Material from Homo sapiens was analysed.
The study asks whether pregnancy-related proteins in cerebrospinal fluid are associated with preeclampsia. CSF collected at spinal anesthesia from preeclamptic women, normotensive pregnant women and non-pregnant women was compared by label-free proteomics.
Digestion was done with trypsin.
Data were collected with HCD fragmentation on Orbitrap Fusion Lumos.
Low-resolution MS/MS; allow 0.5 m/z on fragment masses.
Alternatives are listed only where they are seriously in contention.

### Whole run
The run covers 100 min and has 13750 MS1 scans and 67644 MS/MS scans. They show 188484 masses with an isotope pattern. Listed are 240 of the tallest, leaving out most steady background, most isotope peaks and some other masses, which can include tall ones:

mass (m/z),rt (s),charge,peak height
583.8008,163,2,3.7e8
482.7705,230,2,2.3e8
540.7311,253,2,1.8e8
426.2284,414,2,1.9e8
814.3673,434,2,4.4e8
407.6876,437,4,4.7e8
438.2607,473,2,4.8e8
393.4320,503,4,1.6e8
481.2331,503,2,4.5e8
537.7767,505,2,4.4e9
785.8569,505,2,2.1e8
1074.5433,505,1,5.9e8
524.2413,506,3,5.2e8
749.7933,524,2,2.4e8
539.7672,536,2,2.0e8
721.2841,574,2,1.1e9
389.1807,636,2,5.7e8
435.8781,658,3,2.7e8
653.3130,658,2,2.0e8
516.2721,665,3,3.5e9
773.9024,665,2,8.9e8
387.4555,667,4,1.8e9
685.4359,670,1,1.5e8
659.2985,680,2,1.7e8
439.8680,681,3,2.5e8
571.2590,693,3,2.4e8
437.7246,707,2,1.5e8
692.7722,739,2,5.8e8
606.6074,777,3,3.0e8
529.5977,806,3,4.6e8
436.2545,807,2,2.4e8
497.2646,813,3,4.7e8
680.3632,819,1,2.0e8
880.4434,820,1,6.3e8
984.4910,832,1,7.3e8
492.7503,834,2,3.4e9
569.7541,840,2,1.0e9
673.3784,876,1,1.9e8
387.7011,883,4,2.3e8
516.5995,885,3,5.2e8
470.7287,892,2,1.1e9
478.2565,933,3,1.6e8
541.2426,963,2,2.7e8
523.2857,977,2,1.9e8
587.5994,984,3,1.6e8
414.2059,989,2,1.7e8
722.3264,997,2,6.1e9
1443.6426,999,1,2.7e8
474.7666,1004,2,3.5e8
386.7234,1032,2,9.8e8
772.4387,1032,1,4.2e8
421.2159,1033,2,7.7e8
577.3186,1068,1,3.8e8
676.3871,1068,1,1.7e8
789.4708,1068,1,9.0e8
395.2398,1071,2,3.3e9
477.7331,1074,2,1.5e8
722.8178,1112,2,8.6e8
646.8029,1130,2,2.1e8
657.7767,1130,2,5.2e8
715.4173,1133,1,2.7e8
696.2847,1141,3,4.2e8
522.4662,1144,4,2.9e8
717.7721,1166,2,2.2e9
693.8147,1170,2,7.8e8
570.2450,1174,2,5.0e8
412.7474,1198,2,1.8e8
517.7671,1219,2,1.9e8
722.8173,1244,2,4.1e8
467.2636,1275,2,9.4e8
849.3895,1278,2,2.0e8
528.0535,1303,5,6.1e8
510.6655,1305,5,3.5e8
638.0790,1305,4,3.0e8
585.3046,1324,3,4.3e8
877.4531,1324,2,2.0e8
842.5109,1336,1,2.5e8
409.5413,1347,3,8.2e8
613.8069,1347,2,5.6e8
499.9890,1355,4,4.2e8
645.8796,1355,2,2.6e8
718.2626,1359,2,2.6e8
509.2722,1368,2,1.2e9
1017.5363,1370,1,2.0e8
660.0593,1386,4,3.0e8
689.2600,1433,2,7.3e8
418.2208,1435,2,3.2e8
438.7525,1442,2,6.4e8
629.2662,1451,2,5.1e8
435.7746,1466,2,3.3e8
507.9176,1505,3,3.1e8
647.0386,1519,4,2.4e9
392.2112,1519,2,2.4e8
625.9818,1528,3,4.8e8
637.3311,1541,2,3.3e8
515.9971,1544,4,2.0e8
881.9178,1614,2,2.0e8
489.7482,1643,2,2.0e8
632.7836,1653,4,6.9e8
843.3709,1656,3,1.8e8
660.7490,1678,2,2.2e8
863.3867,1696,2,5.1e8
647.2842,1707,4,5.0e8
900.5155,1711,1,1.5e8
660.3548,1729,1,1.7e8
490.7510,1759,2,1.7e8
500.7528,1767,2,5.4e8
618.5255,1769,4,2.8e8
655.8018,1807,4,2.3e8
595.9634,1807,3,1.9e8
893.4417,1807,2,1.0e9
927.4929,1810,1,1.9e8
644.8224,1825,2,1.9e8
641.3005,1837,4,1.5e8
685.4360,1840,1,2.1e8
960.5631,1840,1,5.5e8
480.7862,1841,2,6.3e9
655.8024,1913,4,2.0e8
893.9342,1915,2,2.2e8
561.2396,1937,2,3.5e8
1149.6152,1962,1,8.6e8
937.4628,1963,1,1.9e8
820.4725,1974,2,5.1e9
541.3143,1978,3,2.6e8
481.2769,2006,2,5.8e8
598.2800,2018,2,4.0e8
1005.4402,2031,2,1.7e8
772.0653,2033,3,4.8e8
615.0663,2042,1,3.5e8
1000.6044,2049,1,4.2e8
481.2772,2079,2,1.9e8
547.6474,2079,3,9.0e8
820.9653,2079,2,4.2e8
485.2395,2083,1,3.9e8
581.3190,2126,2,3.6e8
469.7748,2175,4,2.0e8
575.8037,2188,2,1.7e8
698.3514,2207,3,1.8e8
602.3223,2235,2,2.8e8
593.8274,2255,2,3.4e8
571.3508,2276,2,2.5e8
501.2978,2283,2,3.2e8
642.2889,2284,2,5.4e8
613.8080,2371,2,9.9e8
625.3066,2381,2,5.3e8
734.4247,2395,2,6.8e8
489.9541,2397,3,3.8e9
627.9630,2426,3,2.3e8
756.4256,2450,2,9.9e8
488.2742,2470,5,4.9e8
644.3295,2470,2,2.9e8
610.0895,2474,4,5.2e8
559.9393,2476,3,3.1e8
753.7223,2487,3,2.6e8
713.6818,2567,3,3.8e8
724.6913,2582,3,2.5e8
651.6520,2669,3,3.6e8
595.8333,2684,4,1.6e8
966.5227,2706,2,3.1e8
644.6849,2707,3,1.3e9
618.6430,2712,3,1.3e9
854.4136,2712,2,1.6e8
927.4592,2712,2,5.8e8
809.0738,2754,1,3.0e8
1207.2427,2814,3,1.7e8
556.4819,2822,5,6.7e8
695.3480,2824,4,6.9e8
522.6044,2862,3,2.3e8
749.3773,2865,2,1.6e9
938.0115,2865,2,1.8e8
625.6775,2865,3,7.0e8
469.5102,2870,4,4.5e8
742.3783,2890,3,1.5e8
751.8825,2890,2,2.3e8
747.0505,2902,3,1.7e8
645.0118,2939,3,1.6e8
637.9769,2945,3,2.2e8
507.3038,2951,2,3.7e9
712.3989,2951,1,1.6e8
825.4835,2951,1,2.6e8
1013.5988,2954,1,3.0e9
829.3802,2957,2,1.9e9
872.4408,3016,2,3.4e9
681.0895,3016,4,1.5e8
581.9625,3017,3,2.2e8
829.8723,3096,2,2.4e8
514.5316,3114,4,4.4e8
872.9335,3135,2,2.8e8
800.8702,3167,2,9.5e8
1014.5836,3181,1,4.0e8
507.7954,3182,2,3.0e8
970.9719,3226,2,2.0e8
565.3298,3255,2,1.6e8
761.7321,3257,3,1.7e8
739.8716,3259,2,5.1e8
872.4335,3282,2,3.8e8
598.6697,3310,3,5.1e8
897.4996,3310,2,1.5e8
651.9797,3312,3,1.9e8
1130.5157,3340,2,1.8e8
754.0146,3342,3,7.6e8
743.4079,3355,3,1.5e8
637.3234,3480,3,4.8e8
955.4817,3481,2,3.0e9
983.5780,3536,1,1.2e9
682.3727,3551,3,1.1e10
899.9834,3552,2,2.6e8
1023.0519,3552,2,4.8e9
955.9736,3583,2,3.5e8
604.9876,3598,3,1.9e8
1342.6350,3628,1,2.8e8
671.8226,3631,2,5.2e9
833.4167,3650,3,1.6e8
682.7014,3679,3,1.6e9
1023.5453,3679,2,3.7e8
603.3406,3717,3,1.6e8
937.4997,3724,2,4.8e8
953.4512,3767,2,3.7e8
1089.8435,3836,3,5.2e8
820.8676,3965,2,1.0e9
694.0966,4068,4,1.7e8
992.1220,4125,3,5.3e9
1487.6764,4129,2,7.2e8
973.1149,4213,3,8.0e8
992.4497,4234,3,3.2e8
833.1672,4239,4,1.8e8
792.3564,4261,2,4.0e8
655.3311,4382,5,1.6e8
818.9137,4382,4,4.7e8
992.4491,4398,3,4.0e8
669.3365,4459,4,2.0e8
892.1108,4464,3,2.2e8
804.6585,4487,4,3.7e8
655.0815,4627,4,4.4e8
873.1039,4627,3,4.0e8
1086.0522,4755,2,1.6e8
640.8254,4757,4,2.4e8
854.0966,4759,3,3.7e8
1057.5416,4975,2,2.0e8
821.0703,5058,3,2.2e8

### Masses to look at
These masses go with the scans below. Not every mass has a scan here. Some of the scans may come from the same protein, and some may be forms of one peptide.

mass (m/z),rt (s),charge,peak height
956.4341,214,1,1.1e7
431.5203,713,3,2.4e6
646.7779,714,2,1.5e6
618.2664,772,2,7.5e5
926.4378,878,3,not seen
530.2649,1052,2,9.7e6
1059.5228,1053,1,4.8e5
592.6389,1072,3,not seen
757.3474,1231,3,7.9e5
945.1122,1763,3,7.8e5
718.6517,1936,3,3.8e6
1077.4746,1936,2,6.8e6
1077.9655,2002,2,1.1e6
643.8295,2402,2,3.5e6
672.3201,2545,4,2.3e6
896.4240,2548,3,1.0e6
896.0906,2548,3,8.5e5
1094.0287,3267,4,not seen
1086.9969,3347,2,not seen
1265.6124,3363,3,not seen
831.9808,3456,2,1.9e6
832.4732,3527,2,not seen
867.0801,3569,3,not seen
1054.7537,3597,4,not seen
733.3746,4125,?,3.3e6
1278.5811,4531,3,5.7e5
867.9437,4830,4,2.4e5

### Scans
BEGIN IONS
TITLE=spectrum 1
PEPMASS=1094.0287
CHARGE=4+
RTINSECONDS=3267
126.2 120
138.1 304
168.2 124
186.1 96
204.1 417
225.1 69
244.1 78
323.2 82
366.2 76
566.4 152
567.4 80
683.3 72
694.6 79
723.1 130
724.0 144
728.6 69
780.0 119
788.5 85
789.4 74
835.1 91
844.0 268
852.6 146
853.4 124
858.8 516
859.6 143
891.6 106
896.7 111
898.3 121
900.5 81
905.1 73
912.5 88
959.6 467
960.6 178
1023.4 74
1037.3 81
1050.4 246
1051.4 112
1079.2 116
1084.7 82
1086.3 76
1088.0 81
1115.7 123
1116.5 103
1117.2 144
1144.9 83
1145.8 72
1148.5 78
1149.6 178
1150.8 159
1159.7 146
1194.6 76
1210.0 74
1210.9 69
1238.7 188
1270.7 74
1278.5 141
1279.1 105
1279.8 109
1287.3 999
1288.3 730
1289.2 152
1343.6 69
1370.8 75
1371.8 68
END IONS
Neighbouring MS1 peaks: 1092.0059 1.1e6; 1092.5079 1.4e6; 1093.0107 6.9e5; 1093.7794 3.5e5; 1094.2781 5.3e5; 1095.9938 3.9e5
Ions assigned: 683.3 b6, 780.0 b15^2, 844.0 b16^2, 858.8 y23^3, 900.5 b17^2, 912.5 y7-H2O, 959.6 y16^2, 1023.4 y17^2, 1115.7 b10, 1116.5 b10+i, 1159.7 y20^2, 1210.0 y21^2, 1238.7 y22^2, 1287.3 y23^2, 1343.6 y24^2, 1370.8 b13-H2O, 1371.8 b13-H2O+i
Proposed peptide: TPFVTHPGYDTGN[Deamidated]GIQLPGTSGQQPSVGQQMIFEEHGFRR isolated at M+1
Estimated confidence: 85%
Runners-up: none of these [15%]

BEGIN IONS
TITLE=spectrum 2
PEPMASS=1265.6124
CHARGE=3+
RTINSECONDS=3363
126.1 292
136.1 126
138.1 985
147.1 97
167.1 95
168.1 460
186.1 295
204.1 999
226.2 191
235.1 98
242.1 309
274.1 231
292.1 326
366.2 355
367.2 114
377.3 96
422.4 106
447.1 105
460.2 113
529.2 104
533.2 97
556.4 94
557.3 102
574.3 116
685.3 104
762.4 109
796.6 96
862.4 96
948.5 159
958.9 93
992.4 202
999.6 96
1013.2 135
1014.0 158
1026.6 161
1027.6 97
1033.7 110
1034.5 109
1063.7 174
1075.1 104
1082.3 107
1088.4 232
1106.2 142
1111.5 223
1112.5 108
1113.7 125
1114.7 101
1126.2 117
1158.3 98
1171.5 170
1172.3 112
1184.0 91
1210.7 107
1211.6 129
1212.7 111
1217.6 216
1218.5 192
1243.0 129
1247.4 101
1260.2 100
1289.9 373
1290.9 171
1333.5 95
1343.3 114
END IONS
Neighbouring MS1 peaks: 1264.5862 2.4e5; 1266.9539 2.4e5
Ions assigned: 136.1 Imm-Y, 147.1 y1, 242.1 b3, 533.2 b5, 557.3 y4-NH3, 574.3 y4, 762.4 y6, 862.4 b24^3, 948.5 y8, 992.4 b9, 1033.7 y18^2, 1111.5 y9, 1112.5 y9+i, 1113.7 b20^2, 1171.5 b21^2, 1210.7 y10, 1217.6 b11, 1218.5 b11+i, 1243.0 b23^2
Proposed peptide: AAVYQPQPHPQPPPYGHC[Carbamidomethyl]VTDSGVVYSVGMQWLK isolated at M+1
Estimated confidence: 65%
Runners-up: AAVYQPQPHPQ[Deamidated]PPPYGHC[Carbamidomethyl]VTDSGVVYSVGMQWLK [5%]; none of these [30%]

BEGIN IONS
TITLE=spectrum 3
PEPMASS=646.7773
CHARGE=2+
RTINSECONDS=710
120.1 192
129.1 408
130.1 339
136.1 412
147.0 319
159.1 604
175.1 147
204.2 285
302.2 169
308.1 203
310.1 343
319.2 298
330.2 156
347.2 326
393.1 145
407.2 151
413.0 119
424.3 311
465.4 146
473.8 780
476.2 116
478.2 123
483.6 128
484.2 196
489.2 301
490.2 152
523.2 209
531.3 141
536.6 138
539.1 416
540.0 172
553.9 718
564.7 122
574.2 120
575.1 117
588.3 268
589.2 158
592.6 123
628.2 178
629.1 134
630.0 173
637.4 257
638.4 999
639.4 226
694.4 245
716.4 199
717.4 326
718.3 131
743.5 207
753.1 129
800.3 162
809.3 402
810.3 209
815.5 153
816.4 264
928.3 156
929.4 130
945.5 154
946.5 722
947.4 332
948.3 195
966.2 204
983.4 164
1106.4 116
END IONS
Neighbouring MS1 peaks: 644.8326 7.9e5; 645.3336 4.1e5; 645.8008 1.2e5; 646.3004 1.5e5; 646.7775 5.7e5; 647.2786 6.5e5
Ions assigned: 129.1 y1-H2O, 136.1 Imm-Y, 147.0 y1, 310.1 y2, 319.2 a2, 347.2 b2, 407.2 y3-NH3, 424.3 y3, 473.8 y8^2, 484.2 b3, 523.2 y4, 553.9 y9^2, 694.4 y6, 809.3 y7, 810.3 y7+i, 946.5 y8, 947.4 y8+i, 983.4 b8, 1106.4 y9
Proposed peptide: WC[Carbamidomethyl]HDNGVNYK
Estimated confidence: 99%

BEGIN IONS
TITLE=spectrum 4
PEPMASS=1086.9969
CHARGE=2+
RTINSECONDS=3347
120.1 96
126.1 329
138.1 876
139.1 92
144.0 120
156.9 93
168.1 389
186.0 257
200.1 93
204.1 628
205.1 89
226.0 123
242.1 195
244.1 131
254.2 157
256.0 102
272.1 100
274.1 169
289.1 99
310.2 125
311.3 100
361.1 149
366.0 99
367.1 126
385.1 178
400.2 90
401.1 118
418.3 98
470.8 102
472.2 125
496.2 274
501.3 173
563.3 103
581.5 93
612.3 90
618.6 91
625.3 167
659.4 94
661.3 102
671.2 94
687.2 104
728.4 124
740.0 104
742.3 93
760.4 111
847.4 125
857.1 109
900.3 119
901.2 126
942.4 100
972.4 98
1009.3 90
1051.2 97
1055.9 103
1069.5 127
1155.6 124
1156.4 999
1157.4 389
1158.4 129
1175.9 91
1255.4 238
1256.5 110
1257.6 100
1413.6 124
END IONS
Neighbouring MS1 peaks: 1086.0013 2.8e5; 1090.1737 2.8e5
Ions assigned: 120.1 Imm-F, 244.1 a3, 254.2 b3-H2O, 272.1 b3, 310.2 y2, 400.2 b4, 496.2 y3, 625.3 y4, 661.3 a6, 671.2 b6-H2O, 742.3 b7-H2O, 760.4 b7, 847.4 b8, 900.3 b9-H2O, 901.2 y6 or b9-NH3, 972.4 y7, 1156.4 y9, 1157.4 y9+i, 1255.4 y10 or b13-NH3, 1413.6 y12
Proposed peptide: GTLQC[Carbamidomethyl]EASAVPSAEFQ[Deamidated]WYK
Estimated confidence: 98%

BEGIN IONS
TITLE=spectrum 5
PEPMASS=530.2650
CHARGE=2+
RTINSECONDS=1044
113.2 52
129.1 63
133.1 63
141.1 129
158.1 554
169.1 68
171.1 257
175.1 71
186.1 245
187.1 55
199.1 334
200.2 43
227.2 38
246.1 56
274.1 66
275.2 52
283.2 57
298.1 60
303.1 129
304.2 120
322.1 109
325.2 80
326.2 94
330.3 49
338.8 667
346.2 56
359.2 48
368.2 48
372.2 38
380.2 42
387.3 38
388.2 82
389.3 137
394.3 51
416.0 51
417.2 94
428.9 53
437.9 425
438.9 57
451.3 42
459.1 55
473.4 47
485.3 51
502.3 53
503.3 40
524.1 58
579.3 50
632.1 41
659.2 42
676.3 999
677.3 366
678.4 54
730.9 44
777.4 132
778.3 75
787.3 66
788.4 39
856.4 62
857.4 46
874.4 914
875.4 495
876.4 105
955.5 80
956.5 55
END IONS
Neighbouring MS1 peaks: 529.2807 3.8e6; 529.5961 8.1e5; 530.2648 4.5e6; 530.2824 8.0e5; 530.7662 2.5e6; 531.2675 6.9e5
Ions assigned: 158.1 a2, 169.1 b2-NH3, 175.1 y1, 186.1 b2, 283.2 b3, 322.1 y2, 338.8 y5^2, 389.3 y6^2, 437.9 y7^2, 451.3 y3, 579.3 y4, 659.2 y5-NH3, 676.3 y5, 677.3 y5+i, 777.4 y6, 778.3 y6+i, 856.4 y7-H2O, 874.4 y7, 875.4 y7+i
Proposed peptide: NAPTPQEFR
Estimated confidence: 99%

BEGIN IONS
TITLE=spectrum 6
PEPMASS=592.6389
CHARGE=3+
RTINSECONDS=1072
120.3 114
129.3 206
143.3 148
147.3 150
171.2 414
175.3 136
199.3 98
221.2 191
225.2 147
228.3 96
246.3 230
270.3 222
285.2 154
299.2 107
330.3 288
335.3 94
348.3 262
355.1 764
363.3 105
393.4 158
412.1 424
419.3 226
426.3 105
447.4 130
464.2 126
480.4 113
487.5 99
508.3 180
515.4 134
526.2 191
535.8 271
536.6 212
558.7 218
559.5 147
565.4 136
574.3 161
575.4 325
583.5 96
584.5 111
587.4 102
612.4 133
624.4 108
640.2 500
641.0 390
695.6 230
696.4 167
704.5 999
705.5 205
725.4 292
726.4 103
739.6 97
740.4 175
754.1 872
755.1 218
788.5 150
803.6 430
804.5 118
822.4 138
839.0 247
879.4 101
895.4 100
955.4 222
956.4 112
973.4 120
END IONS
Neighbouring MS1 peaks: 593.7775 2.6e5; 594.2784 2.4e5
Ions assigned: 171.2 b2, 175.3 y1, 270.3 b3, 515.4 y9^2, 558.7 y10^2, 640.2 y11^2, 704.5 y12^2, 754.1 y13^2, 803.6 y14^2, 839.0 y15^2
Proposed peptide: VAVVQYSGTGQ[Deamidated]QRPER
Estimated confidence: 45%
Runners-up: VAVVQYSGTGQQ[Deamidated]RPER [45%]
The site of the modification is ambiguous.

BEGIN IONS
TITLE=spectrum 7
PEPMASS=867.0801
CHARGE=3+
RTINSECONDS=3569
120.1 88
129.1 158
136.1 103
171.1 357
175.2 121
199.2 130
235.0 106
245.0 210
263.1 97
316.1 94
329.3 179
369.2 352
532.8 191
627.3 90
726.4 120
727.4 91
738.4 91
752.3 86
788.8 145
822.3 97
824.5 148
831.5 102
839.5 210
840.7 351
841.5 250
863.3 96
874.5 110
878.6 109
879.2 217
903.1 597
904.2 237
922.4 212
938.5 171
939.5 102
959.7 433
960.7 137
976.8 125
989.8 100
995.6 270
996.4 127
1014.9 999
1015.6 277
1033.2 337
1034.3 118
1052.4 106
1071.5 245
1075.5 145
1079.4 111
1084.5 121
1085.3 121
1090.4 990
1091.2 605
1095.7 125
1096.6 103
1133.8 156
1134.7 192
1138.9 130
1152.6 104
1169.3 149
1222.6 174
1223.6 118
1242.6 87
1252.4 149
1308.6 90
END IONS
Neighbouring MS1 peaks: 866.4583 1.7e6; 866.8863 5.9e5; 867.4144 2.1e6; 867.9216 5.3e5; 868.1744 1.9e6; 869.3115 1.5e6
Ions assigned: 120.1 Imm-F, 175.2 y1, 369.2 y3, 627.3 y5, 726.4 y6, 788.8 y13^2, 822.3 b15-H2O^2 or y7-NH3, 831.5 b15^2, 839.5 y7, 874.5 y15^2, 903.1 y16^2, 938.5 y8, 939.5 y8+i, 959.7 y17^2, 1033.2 y18^2, 1075.5 y9, 1090.4 y19^2, 1222.6 y10, 1223.6 y10+i
Proposed peptide: C[Carbamidomethyl]TASN[Deamidated]FLGTATHDFHVIVEEPPR
Estimated confidence: 40%
Runners-up: none of these [60%]

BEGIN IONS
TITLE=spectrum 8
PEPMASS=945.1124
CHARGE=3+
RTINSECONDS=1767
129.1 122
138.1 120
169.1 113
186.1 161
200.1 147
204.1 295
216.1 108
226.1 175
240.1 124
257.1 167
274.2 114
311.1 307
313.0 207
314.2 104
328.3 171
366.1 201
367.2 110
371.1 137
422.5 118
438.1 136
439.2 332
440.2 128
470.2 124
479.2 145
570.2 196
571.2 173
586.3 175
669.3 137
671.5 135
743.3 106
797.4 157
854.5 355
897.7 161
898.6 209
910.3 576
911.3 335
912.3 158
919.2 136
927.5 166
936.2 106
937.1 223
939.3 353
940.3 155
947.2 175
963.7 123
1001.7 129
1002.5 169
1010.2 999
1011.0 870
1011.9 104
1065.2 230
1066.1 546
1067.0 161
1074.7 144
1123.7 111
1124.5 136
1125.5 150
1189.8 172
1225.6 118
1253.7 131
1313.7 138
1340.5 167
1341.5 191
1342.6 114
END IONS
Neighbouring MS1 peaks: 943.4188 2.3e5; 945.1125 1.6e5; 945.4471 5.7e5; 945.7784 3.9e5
Ions assigned: 129.1 y1-H2O, 186.1 y2-H2O, 200.1 b2, 204.1 y2, 311.1 b3-NH3, 438.1 b4-H2O, 439.2 b4-NH3, 440.2 b4-NH3+i, 570.2 b5-NH3 or y16^3, 854.5 y16^2, 898.6 b17^2, 910.3 y8, 939.3 p-H2O^3, 1010.2 y19^2, 1074.7 y20^2, 1124.5 y21^2, 1125.5 y10, 1189.8 y22^2, 1253.7 y23^2, 1341.5 y12, 1342.6 y12+i
Proposed peptide: QAQQMVQPQSPVAVSQ[Deamidated]SKPGC[Carbamidomethyl]YDNGK
Estimated confidence: 80%
Runners-up: QAQQMVQPQSPVAVSQSKPGC[Carbamidomethyl]YDN[Deamidated]GK [5%]; none of these [15%]
The site of the modification is ambiguous.

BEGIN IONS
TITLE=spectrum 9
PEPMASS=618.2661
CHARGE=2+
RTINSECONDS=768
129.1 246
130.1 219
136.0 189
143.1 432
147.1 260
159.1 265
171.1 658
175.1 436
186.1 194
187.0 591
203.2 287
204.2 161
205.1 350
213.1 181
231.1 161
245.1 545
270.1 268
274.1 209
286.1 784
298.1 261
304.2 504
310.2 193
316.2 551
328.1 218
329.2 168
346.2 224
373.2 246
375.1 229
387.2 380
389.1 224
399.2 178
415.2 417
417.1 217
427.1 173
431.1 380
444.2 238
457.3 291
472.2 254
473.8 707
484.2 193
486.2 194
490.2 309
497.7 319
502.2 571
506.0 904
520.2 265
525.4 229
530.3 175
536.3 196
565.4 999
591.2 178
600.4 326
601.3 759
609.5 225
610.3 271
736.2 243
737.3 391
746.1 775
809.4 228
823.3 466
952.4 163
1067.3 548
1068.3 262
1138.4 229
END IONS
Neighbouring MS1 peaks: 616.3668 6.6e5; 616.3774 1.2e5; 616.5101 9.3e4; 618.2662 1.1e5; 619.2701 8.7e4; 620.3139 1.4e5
Against scan 3, this peptide measures about 57.02 Da lighter. Recurring here: scan 3's y1, y2, y7 and y8^2. Shifted by that mass, divided by the ion's charge: scan 3's b3 to 427.1, y9^2 to 525.4.
Ions assigned: 129.1 y1-H2O, 136.0 Imm-Y, 147.1 y1, 310.2 y2, 399.2 a3, 427.1 b3, 473.8 y8^2, 525.4 y9^2, 609.5 p-H2O^2, 809.4 y7
Proposed peptide: WCHDNGVNYK
Estimated confidence: 85%
Runners-up: none of these [15%]

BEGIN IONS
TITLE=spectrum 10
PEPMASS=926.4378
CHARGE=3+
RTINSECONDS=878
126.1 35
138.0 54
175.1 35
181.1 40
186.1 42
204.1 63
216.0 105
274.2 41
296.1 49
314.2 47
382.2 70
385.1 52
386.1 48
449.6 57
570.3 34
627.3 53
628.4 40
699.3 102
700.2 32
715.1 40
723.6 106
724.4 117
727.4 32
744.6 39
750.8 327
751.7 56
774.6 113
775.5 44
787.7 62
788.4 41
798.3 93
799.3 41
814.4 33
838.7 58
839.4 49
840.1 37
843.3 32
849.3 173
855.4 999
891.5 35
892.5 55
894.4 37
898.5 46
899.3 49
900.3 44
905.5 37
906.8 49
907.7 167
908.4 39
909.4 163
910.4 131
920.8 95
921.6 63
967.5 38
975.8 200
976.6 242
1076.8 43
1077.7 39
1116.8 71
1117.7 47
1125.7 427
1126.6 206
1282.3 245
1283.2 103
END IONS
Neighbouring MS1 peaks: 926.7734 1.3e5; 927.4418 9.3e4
Ions assigned: 175.1 y1, 216.0 b2, 296.1 b3-NH3, 314.2 y5^2, 382.2 b4-H2O, 627.3 y5, 723.6 y13^2, 750.8 y20^3, 774.6 y14^2, 898.5 y7, 907.7 y16^2, 920.8 p-H2O^3, 975.8 y17^2, 1125.7 y20^2
Proposed peptide: SQPSQPSDHHETPPAAPDRN[Deamidated]PQNIR
Estimated confidence: 70%
Runners-up: SQPSQPSDHHETPPAAPDRNPQ[Deamidated]NIR [20%]; SQPSQPSDHHETPPAAPDRNPQN[Deamidated]IR [5%]
The site of the modification is ambiguous.

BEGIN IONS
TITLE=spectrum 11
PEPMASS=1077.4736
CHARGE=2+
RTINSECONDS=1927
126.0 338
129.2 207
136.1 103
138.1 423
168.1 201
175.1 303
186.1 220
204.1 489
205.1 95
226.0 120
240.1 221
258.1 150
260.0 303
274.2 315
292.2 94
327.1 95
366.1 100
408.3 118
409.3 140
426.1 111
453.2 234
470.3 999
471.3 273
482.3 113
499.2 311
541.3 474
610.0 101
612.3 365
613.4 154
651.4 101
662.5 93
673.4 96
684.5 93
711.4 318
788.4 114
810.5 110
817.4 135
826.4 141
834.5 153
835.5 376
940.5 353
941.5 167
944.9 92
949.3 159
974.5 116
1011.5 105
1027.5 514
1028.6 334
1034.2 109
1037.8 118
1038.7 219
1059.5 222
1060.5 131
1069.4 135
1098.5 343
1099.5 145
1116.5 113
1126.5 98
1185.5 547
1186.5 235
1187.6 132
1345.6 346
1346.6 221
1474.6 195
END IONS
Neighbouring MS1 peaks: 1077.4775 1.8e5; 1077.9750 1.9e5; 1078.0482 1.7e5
Ions assigned: 136.1 Imm-Y, 175.1 y1, 240.1 b2-H2O, 258.1 b2, 274.2 y2, 327.1 b3-H2O, 453.2 y4-NH3, 470.3 y4, 471.3 y4+i, 499.2 b5-H2O, 541.3 y5, 612.3 y6, 613.4 y6+i, 673.4 y13^2, 711.4 y7, 810.5 y15-H2O^2, 826.4 y8, 940.5 y9, 941.5 y9+i, 949.3 y18^2, 1027.5 y10, 1028.6 y10+i, 1098.5 y11, 1099.5 y11+i, 1185.5 y12, 1186.5 y12+i, 1345.6 y13, 1346.6 y13+i, 1474.6 y14
Proposed peptide: EQSGDYEC[Carbamidomethyl]SASNDVAAPVVR
Estimated confidence: 99%

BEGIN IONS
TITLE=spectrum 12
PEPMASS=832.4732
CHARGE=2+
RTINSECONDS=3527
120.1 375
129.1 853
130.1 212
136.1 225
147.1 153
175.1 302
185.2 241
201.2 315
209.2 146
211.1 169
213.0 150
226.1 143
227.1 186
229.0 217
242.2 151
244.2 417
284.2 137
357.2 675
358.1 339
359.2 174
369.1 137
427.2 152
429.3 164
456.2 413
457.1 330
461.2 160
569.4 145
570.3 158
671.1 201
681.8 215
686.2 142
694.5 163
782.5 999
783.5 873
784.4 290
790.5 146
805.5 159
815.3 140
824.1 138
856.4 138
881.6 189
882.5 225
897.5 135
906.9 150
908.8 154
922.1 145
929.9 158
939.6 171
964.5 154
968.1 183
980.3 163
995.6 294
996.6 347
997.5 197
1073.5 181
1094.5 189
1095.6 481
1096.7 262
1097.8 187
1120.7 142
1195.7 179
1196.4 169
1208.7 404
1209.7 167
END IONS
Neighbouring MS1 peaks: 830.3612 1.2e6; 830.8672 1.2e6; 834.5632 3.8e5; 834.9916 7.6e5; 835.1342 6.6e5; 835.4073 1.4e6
Ions assigned: 175.1 y1, 201.2 a2, 211.1 b2-H2O, 229.0 b2, 357.2 b3, 456.2 b4, 569.4 b5, 782.5 b7, 783.5 y7, 784.4 y7+i, 881.6 b8, 882.5 y8, 996.6 y9, 997.5 y9+i, 1095.6 y10, 1096.7 y10+i, 1208.7 y11, 1209.7 y11+i
Proposed peptide: DIQVIVNVPPTIQ[Deamidated]AR
Estimated confidence: 75%
Runners-up: DIQVIVN[Deamidated]VPPTIQAR [15%]
The site of the modification is ambiguous.

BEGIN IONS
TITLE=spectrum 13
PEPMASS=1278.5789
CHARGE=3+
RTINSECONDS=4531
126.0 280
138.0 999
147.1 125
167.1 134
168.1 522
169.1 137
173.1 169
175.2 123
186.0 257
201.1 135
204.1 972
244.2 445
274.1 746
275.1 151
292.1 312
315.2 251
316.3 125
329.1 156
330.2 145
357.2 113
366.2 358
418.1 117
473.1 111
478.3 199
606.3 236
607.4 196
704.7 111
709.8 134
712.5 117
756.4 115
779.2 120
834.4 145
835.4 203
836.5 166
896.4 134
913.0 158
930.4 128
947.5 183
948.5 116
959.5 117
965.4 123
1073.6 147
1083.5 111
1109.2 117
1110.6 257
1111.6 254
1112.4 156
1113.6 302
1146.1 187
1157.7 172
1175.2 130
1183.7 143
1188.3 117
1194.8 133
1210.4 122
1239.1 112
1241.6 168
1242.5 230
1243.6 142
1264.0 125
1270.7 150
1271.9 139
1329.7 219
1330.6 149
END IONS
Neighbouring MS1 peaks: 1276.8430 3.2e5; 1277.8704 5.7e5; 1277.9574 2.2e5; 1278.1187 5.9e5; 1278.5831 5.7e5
Ions assigned: 147.1 y1, 173.1 a2, 201.1 b2, 244.2 y2, 315.2 y3, 329.1 b3, 478.3 y4, 607.4 y5, 779.2 b7, 835.4 y7, 948.5 y8, 965.4 b9, 1111.6 y9, 1112.4 y9+i, 1241.6 b11, 1242.5 y10, 1243.6 y10+i, 1329.7 y11, 1330.6 y11+i
Proposed peptide: SIQYTDAGEYIC[Carbamidomethyl]TASNTIGQDSQSMYLEVQ[Deamidated]YAPK isolated at M+1
Estimated confidence: 80%
Runners-up: none of these [20%]

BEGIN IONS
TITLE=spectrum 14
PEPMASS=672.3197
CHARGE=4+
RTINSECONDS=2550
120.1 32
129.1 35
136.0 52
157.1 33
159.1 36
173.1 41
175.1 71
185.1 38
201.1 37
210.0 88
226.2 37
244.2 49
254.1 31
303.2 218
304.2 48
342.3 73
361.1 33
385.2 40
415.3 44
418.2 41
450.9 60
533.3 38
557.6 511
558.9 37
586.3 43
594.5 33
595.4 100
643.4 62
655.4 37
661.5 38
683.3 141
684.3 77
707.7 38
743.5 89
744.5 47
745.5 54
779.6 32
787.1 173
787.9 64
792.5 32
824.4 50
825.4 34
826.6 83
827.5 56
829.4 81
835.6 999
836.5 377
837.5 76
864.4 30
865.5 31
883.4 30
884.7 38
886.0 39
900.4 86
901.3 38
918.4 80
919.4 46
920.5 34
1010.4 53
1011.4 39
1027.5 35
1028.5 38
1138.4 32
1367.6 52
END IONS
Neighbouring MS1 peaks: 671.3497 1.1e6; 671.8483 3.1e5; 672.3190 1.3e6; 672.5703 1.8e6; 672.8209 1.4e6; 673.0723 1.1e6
Ions assigned: 120.1 Imm-F, 136.0 Imm-Y, 157.1 y1-H2O, 175.1 y1, 210.0 y3^2, 244.2 a3, 254.1 b3-H2O, 303.2 y2, 418.2 y3, 533.3 y4, 557.6 b11^2, 661.5 y5, 743.5 y11^2, 787.1 y12^2, 824.4 y6, 825.4 y6+i, 826.6 y13-H2O^2, 829.4 b8-H2O, 835.6 y13^2, 900.4 b9-H2O, 918.4 b9, 919.4 b9+i, 1010.4 y7, 1011.4 y7+i, 1138.4 y8
Proposed peptide: GTLQC[Carbamidomethyl]EASAVPSAEFQWYKDDKR
Estimated confidence: 99%

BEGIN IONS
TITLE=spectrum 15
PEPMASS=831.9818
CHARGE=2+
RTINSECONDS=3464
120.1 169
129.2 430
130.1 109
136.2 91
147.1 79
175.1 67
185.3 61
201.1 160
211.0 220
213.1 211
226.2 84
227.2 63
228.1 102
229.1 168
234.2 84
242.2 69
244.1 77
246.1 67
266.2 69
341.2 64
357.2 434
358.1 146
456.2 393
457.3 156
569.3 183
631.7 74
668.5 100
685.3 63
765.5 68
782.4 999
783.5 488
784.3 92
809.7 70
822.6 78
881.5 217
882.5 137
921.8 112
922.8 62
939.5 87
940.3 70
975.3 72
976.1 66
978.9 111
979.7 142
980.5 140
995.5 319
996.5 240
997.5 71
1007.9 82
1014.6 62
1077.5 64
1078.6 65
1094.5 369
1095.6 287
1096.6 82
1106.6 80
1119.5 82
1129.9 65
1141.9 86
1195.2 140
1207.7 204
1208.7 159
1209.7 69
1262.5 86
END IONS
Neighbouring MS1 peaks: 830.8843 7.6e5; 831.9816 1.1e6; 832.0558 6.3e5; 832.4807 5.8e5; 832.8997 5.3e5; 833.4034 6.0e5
Ions assigned: 175.1 y1, 201.1 a2, 211.0 b2-H2O, 228.1 y2-H2O, 229.1 b2, 246.1 y2, 357.2 b3, 358.1 b3+i, 456.2 b4, 457.3 b4+i, 569.3 b5, 668.5 b6, 685.3 y6, 782.4 y7, 783.5 y7+i, 881.5 y8 or b8, 995.5 y9, 996.5 y9+i, 1077.5 y10-NH3, 1094.5 y10, 1095.6 y10+i, 1207.7 y11, 1208.7 y11+i
Proposed peptide: DIQVIVNVPPTIQAR
Estimated confidence: 99%

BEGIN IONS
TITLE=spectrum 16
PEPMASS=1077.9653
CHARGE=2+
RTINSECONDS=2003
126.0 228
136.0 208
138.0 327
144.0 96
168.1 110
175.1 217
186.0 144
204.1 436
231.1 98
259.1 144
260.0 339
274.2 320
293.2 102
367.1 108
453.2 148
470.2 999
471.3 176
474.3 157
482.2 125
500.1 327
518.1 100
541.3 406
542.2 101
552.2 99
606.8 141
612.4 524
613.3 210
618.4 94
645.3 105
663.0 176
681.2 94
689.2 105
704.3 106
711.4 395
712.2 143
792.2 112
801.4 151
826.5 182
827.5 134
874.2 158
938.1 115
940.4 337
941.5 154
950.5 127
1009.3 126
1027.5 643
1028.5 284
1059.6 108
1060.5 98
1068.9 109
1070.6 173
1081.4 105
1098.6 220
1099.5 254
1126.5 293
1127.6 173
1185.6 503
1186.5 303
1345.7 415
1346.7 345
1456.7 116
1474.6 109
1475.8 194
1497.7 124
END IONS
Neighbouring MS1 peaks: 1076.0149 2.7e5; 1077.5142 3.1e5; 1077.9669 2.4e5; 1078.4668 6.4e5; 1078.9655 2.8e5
Compared with scan 11, this peptide measures about 0.98 Da heavier. Recurring here: scan 11's y7, y8, y9, y10, y11, y12, y13 and y14.
Ions assigned: 136.0 Imm-Y, 175.1 y1, 231.1 a2, 259.1 b2, 274.2 y2, 453.2 y4-NH3, 470.2 y4, 471.3 y4+i, 500.1 b5-H2O, 518.1 b5, 541.3 y5, 542.2 y5+i, 612.4 y6, 613.3 y6+i, 681.2 b6, 711.4 y7, 792.2 b7-H2O, 826.5 y8, 940.4 y9, 941.5 y9+i, 1027.5 y10, 1028.5 y10+i, 1068.9 p-H2O^2, 1098.6 y11, 1185.6 y12, 1186.5 y12+i, 1345.7 y13, 1346.7 y13+i, 1456.7 y14-H2O, 1474.6 y14
Proposed peptide: EQ[Deamidated]SGDYEC[Carbamidomethyl]SASNDVAAPVVR
Estimated confidence: 90%

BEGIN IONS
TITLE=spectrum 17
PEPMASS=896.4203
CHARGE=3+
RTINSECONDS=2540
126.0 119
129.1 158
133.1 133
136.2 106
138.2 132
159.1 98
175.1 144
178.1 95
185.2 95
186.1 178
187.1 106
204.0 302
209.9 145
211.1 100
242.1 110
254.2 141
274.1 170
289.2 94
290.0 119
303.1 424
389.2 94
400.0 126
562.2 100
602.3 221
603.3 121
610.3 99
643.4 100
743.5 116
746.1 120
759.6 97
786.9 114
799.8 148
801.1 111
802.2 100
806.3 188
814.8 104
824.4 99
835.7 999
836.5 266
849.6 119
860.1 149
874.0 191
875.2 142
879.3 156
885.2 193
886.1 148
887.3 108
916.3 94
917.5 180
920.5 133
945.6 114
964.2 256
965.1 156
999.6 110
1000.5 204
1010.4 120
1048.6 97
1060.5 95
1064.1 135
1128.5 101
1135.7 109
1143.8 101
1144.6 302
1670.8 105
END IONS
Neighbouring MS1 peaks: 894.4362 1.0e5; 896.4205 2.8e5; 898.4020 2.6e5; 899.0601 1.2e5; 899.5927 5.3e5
Ions assigned: 136.2 Imm-Y, 175.1 y1, 254.2 b3-H2O, 303.1 y2, 743.5 y11^2, 786.9 y12^2, 824.4 y6, 835.7 y13^2, 885.2 y14^2, 920.5 y15^2, 964.2 y16^2, 999.6 y17^2 or b10-H2O, 1000.5 b10-NH3, 1010.4 y7, 1064.1 y18^2, 1143.8 y19^2
Proposed peptide: GTLQC[Carbamidomethyl]EASAVPSAEFQWYKDDKR isolated at M+1
Estimated confidence: 65%
Runners-up: GTLQ[Deamidated]C[Carbamidomethyl]EASAVPSAEFQWYKDDKR [20%]; none of these [15%]

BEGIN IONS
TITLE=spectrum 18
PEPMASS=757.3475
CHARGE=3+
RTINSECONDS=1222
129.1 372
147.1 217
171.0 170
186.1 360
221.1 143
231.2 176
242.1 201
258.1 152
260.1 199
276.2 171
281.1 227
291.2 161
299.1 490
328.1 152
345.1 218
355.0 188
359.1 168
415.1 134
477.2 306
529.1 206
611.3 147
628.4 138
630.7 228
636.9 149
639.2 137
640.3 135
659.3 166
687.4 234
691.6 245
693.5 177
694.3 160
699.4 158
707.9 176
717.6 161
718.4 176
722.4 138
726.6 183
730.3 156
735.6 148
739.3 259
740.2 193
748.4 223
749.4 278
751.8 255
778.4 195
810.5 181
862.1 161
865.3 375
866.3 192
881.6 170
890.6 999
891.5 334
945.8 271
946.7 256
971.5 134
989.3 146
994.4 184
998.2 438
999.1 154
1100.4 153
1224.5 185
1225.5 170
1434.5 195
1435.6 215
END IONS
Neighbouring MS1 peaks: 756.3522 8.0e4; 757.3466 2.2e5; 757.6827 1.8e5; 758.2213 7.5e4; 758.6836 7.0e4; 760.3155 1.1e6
Ions assigned: 129.1 y1-H2O, 147.1 y1, 258.1 b3-H2O, 276.2 b3, 291.2 y3, 345.1 b4-H2O, 477.2 y5, 636.9 y19^3, 639.2 b13^2, 691.6 y7, 778.4 y8, 810.5 y16^2, 862.1 y17^2, 865.3 y9, 866.3 y9+i, 881.6 y18-H2O^2, 890.6 y18^2, 994.4 y10, 998.2 y20^2, 1100.4 y22^2, 1224.5 y12, 1225.5 y12+i, 1434.5 y14, 1435.6 y14+i
Proposed peptide: ACTSQGCGKPITEESSTLGEGSK
Estimated confidence: 99%

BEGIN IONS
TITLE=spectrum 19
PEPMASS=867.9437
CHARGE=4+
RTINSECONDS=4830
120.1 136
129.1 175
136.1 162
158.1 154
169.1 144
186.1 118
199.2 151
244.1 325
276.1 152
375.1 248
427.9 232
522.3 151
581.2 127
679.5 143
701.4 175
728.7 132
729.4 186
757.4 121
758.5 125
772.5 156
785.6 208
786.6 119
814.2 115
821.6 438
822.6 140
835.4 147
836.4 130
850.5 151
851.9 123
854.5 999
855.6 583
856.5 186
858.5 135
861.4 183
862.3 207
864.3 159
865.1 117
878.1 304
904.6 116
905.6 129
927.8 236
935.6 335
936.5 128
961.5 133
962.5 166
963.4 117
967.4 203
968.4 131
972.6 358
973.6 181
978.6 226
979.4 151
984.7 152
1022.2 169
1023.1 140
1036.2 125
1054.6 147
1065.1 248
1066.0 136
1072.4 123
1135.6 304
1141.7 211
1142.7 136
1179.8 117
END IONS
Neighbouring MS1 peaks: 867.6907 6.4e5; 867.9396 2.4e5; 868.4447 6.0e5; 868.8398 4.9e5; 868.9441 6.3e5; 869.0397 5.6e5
Ions assigned: 120.1 Imm-F, 129.1 y1-H2O, 158.1 a2, 169.1 b2-NH3, 186.1 b2, 427.9 y7^2, 757.4 y6, 821.6 b15^2, 854.5 y7, 855.6 y7+i, 878.1 b16^2, 927.8 b17^2, 1054.6 y9, 1065.1 b19^2, 1141.7 y10, 1142.7 y10+i
Proposed peptide: NAPTPQEFREGEDAVIVC[Carbamidomethyl]DVVSSLPPTIIWK isolated at M+1
Estimated confidence: 85%
Runners-up: none of these [15%]

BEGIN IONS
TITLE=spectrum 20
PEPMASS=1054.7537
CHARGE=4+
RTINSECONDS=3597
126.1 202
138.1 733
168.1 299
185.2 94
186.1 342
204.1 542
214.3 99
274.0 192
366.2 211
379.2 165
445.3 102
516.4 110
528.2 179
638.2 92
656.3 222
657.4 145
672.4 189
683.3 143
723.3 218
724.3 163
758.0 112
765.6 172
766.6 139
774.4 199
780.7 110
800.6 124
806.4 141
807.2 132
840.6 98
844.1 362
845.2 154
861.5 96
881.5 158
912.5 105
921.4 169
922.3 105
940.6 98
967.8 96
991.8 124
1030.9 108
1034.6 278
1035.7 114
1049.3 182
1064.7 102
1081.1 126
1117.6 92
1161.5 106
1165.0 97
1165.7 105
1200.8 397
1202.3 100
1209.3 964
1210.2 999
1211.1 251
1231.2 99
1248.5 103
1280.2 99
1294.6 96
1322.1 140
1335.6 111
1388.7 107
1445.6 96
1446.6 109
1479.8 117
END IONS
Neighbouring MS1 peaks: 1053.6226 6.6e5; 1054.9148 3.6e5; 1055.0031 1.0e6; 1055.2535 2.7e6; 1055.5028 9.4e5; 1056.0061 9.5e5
Ions assigned: 379.2 y3, 445.3 b4, 516.4 y4, 528.2 b5-H2O, 683.3 b6, 723.3 b14^2, 774.4 y6, 844.1 b16^2 or y23^3, 921.4 y7, 922.3 y7+i, 1034.6 y8, 1035.7 y8+i, 1165.7 y9, 1209.3 y22^2, 1280.2 b36^3, 1388.7 b13, 1445.6 b14
Proposed peptide: TPFVTHPGYDTGN[Deamidated]GIQLPGTSGQQPSVGQQMIFEEHGFR
Estimated confidence: 85%
Runners-up: none of these [15%]

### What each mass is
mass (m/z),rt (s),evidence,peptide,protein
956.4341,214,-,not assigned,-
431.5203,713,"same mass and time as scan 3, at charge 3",WC[Carbamidomethyl]HDNGVNYK,FN1
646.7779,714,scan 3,WC[Carbamidomethyl]HDNGVNYK,FN1
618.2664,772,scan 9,WCHDNGVNYK,FN1
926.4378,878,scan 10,SQPSQPSDHHETPPAAPDRN[Deamidated]PQNIR (site uncertain),CHL1
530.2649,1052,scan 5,NAPTPQEFR,NCAM1
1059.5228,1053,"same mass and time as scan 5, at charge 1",NAPTPQEFR,NCAM1
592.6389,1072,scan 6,VAVVQYSGTGQ[Deamidated]QRPER (site uncertain),COL6A1
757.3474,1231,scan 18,ACTSQGCGKPITEESSTLGEGSK,CHL1
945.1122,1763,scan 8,QAQQMVQPQSPVAVSQ[Deamidated]SKPGC[Carbamidomethyl]YDNGK (site uncertain),FN1
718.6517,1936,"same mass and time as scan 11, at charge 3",EQSGDYEC[Carbamidomethyl]SASNDVAAPVVR,NTM
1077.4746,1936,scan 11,EQSGDYEC[Carbamidomethyl]SASNDVAAPVVR,NTM
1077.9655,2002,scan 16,EQ[Deamidated]SGDYEC[Carbamidomethyl]SASNDVAAPVVR,NTM
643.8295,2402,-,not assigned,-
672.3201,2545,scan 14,GTLQC[Carbamidomethyl]EASAVPSAEFQWYKDDKR,NTM
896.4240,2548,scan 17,GTLQC[Carbamidomethyl]EASAVPSAEFQWYKDDKR isolated at M+1 (modification uncertain),NTM
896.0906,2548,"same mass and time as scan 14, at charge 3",GTLQC[Carbamidomethyl]EASAVPSAEFQWYKDDKR,NTM
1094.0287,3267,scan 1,TPFVTHPGYDTGN[Deamidated]GIQLPGTSGQQPSVGQQMIFEEHGFRR isolated at M+1,FN1
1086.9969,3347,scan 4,GTLQC[Carbamidomethyl]EASAVPSAEFQ[Deamidated]WYK,NTM
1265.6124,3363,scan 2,AAVYQPQPHPQPPPYGHC[Carbamidomethyl]VTDSGVVYSVGMQWLK isolated at M+1 (uncertain),"FN1, if the peptide is right"
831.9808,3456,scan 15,DIQVIVNVPPTIQAR,NCAM1
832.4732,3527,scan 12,DIQVIVNVPPTIQ[Deamidated]AR (site uncertain),NCAM1
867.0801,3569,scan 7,C[Carbamidomethyl]TASN[Deamidated]FLGTATHDFHVIVEEPPR (only a guess),"CHL1, if the peptide is right"
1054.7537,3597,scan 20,TPFVTHPGYDTGN[Deamidated]GIQLPGTSGQQPSVGQQMIFEEHGFR,FN1
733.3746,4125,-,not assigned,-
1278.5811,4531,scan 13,SIQYTDAGEYIC[Carbamidomethyl]TASNTIGQDSQSMYLEVQ[Deamidated]YAPK isolated at M+1 (uncertain),"NCAM1, if the peptide is right"
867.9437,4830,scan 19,NAPTPQEFREGEDAVIVC[Carbamidomethyl]DVVSSLPPTIIWK isolated at M+1,NCAM1

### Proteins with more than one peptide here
- Scans 1, 3, 8, 9 and 20: 4 peptides of Fibronectin (FN1, P02751). These scans cover residues 32-57, 2111-2150 and 2341-2350 of its 2477 residues. Scan 2 may belong here too.
- Scans 4, 11, 14, 16 and 17: 3 peptides of Neurotrimin (NTM, Q9P121). These scans cover residues 194-213 and 239-261 of its 344 residues.
- Scans 5, 12, 15 and 19: 3 peptides of Neural cell adhesion molecule 1 (NCAM1, P13591). These scans cover residues 122-152 and 203-217 of its 858 residues. Scan 13 may belong here too.
- Scans 10 and 18: 2 peptides of Neural cell adhesion molecule L1-like protein (CHL1, O00533). These scans cover residues 695-719 and 995-1017 of its 1208 residues. Scan 7 may belong here too.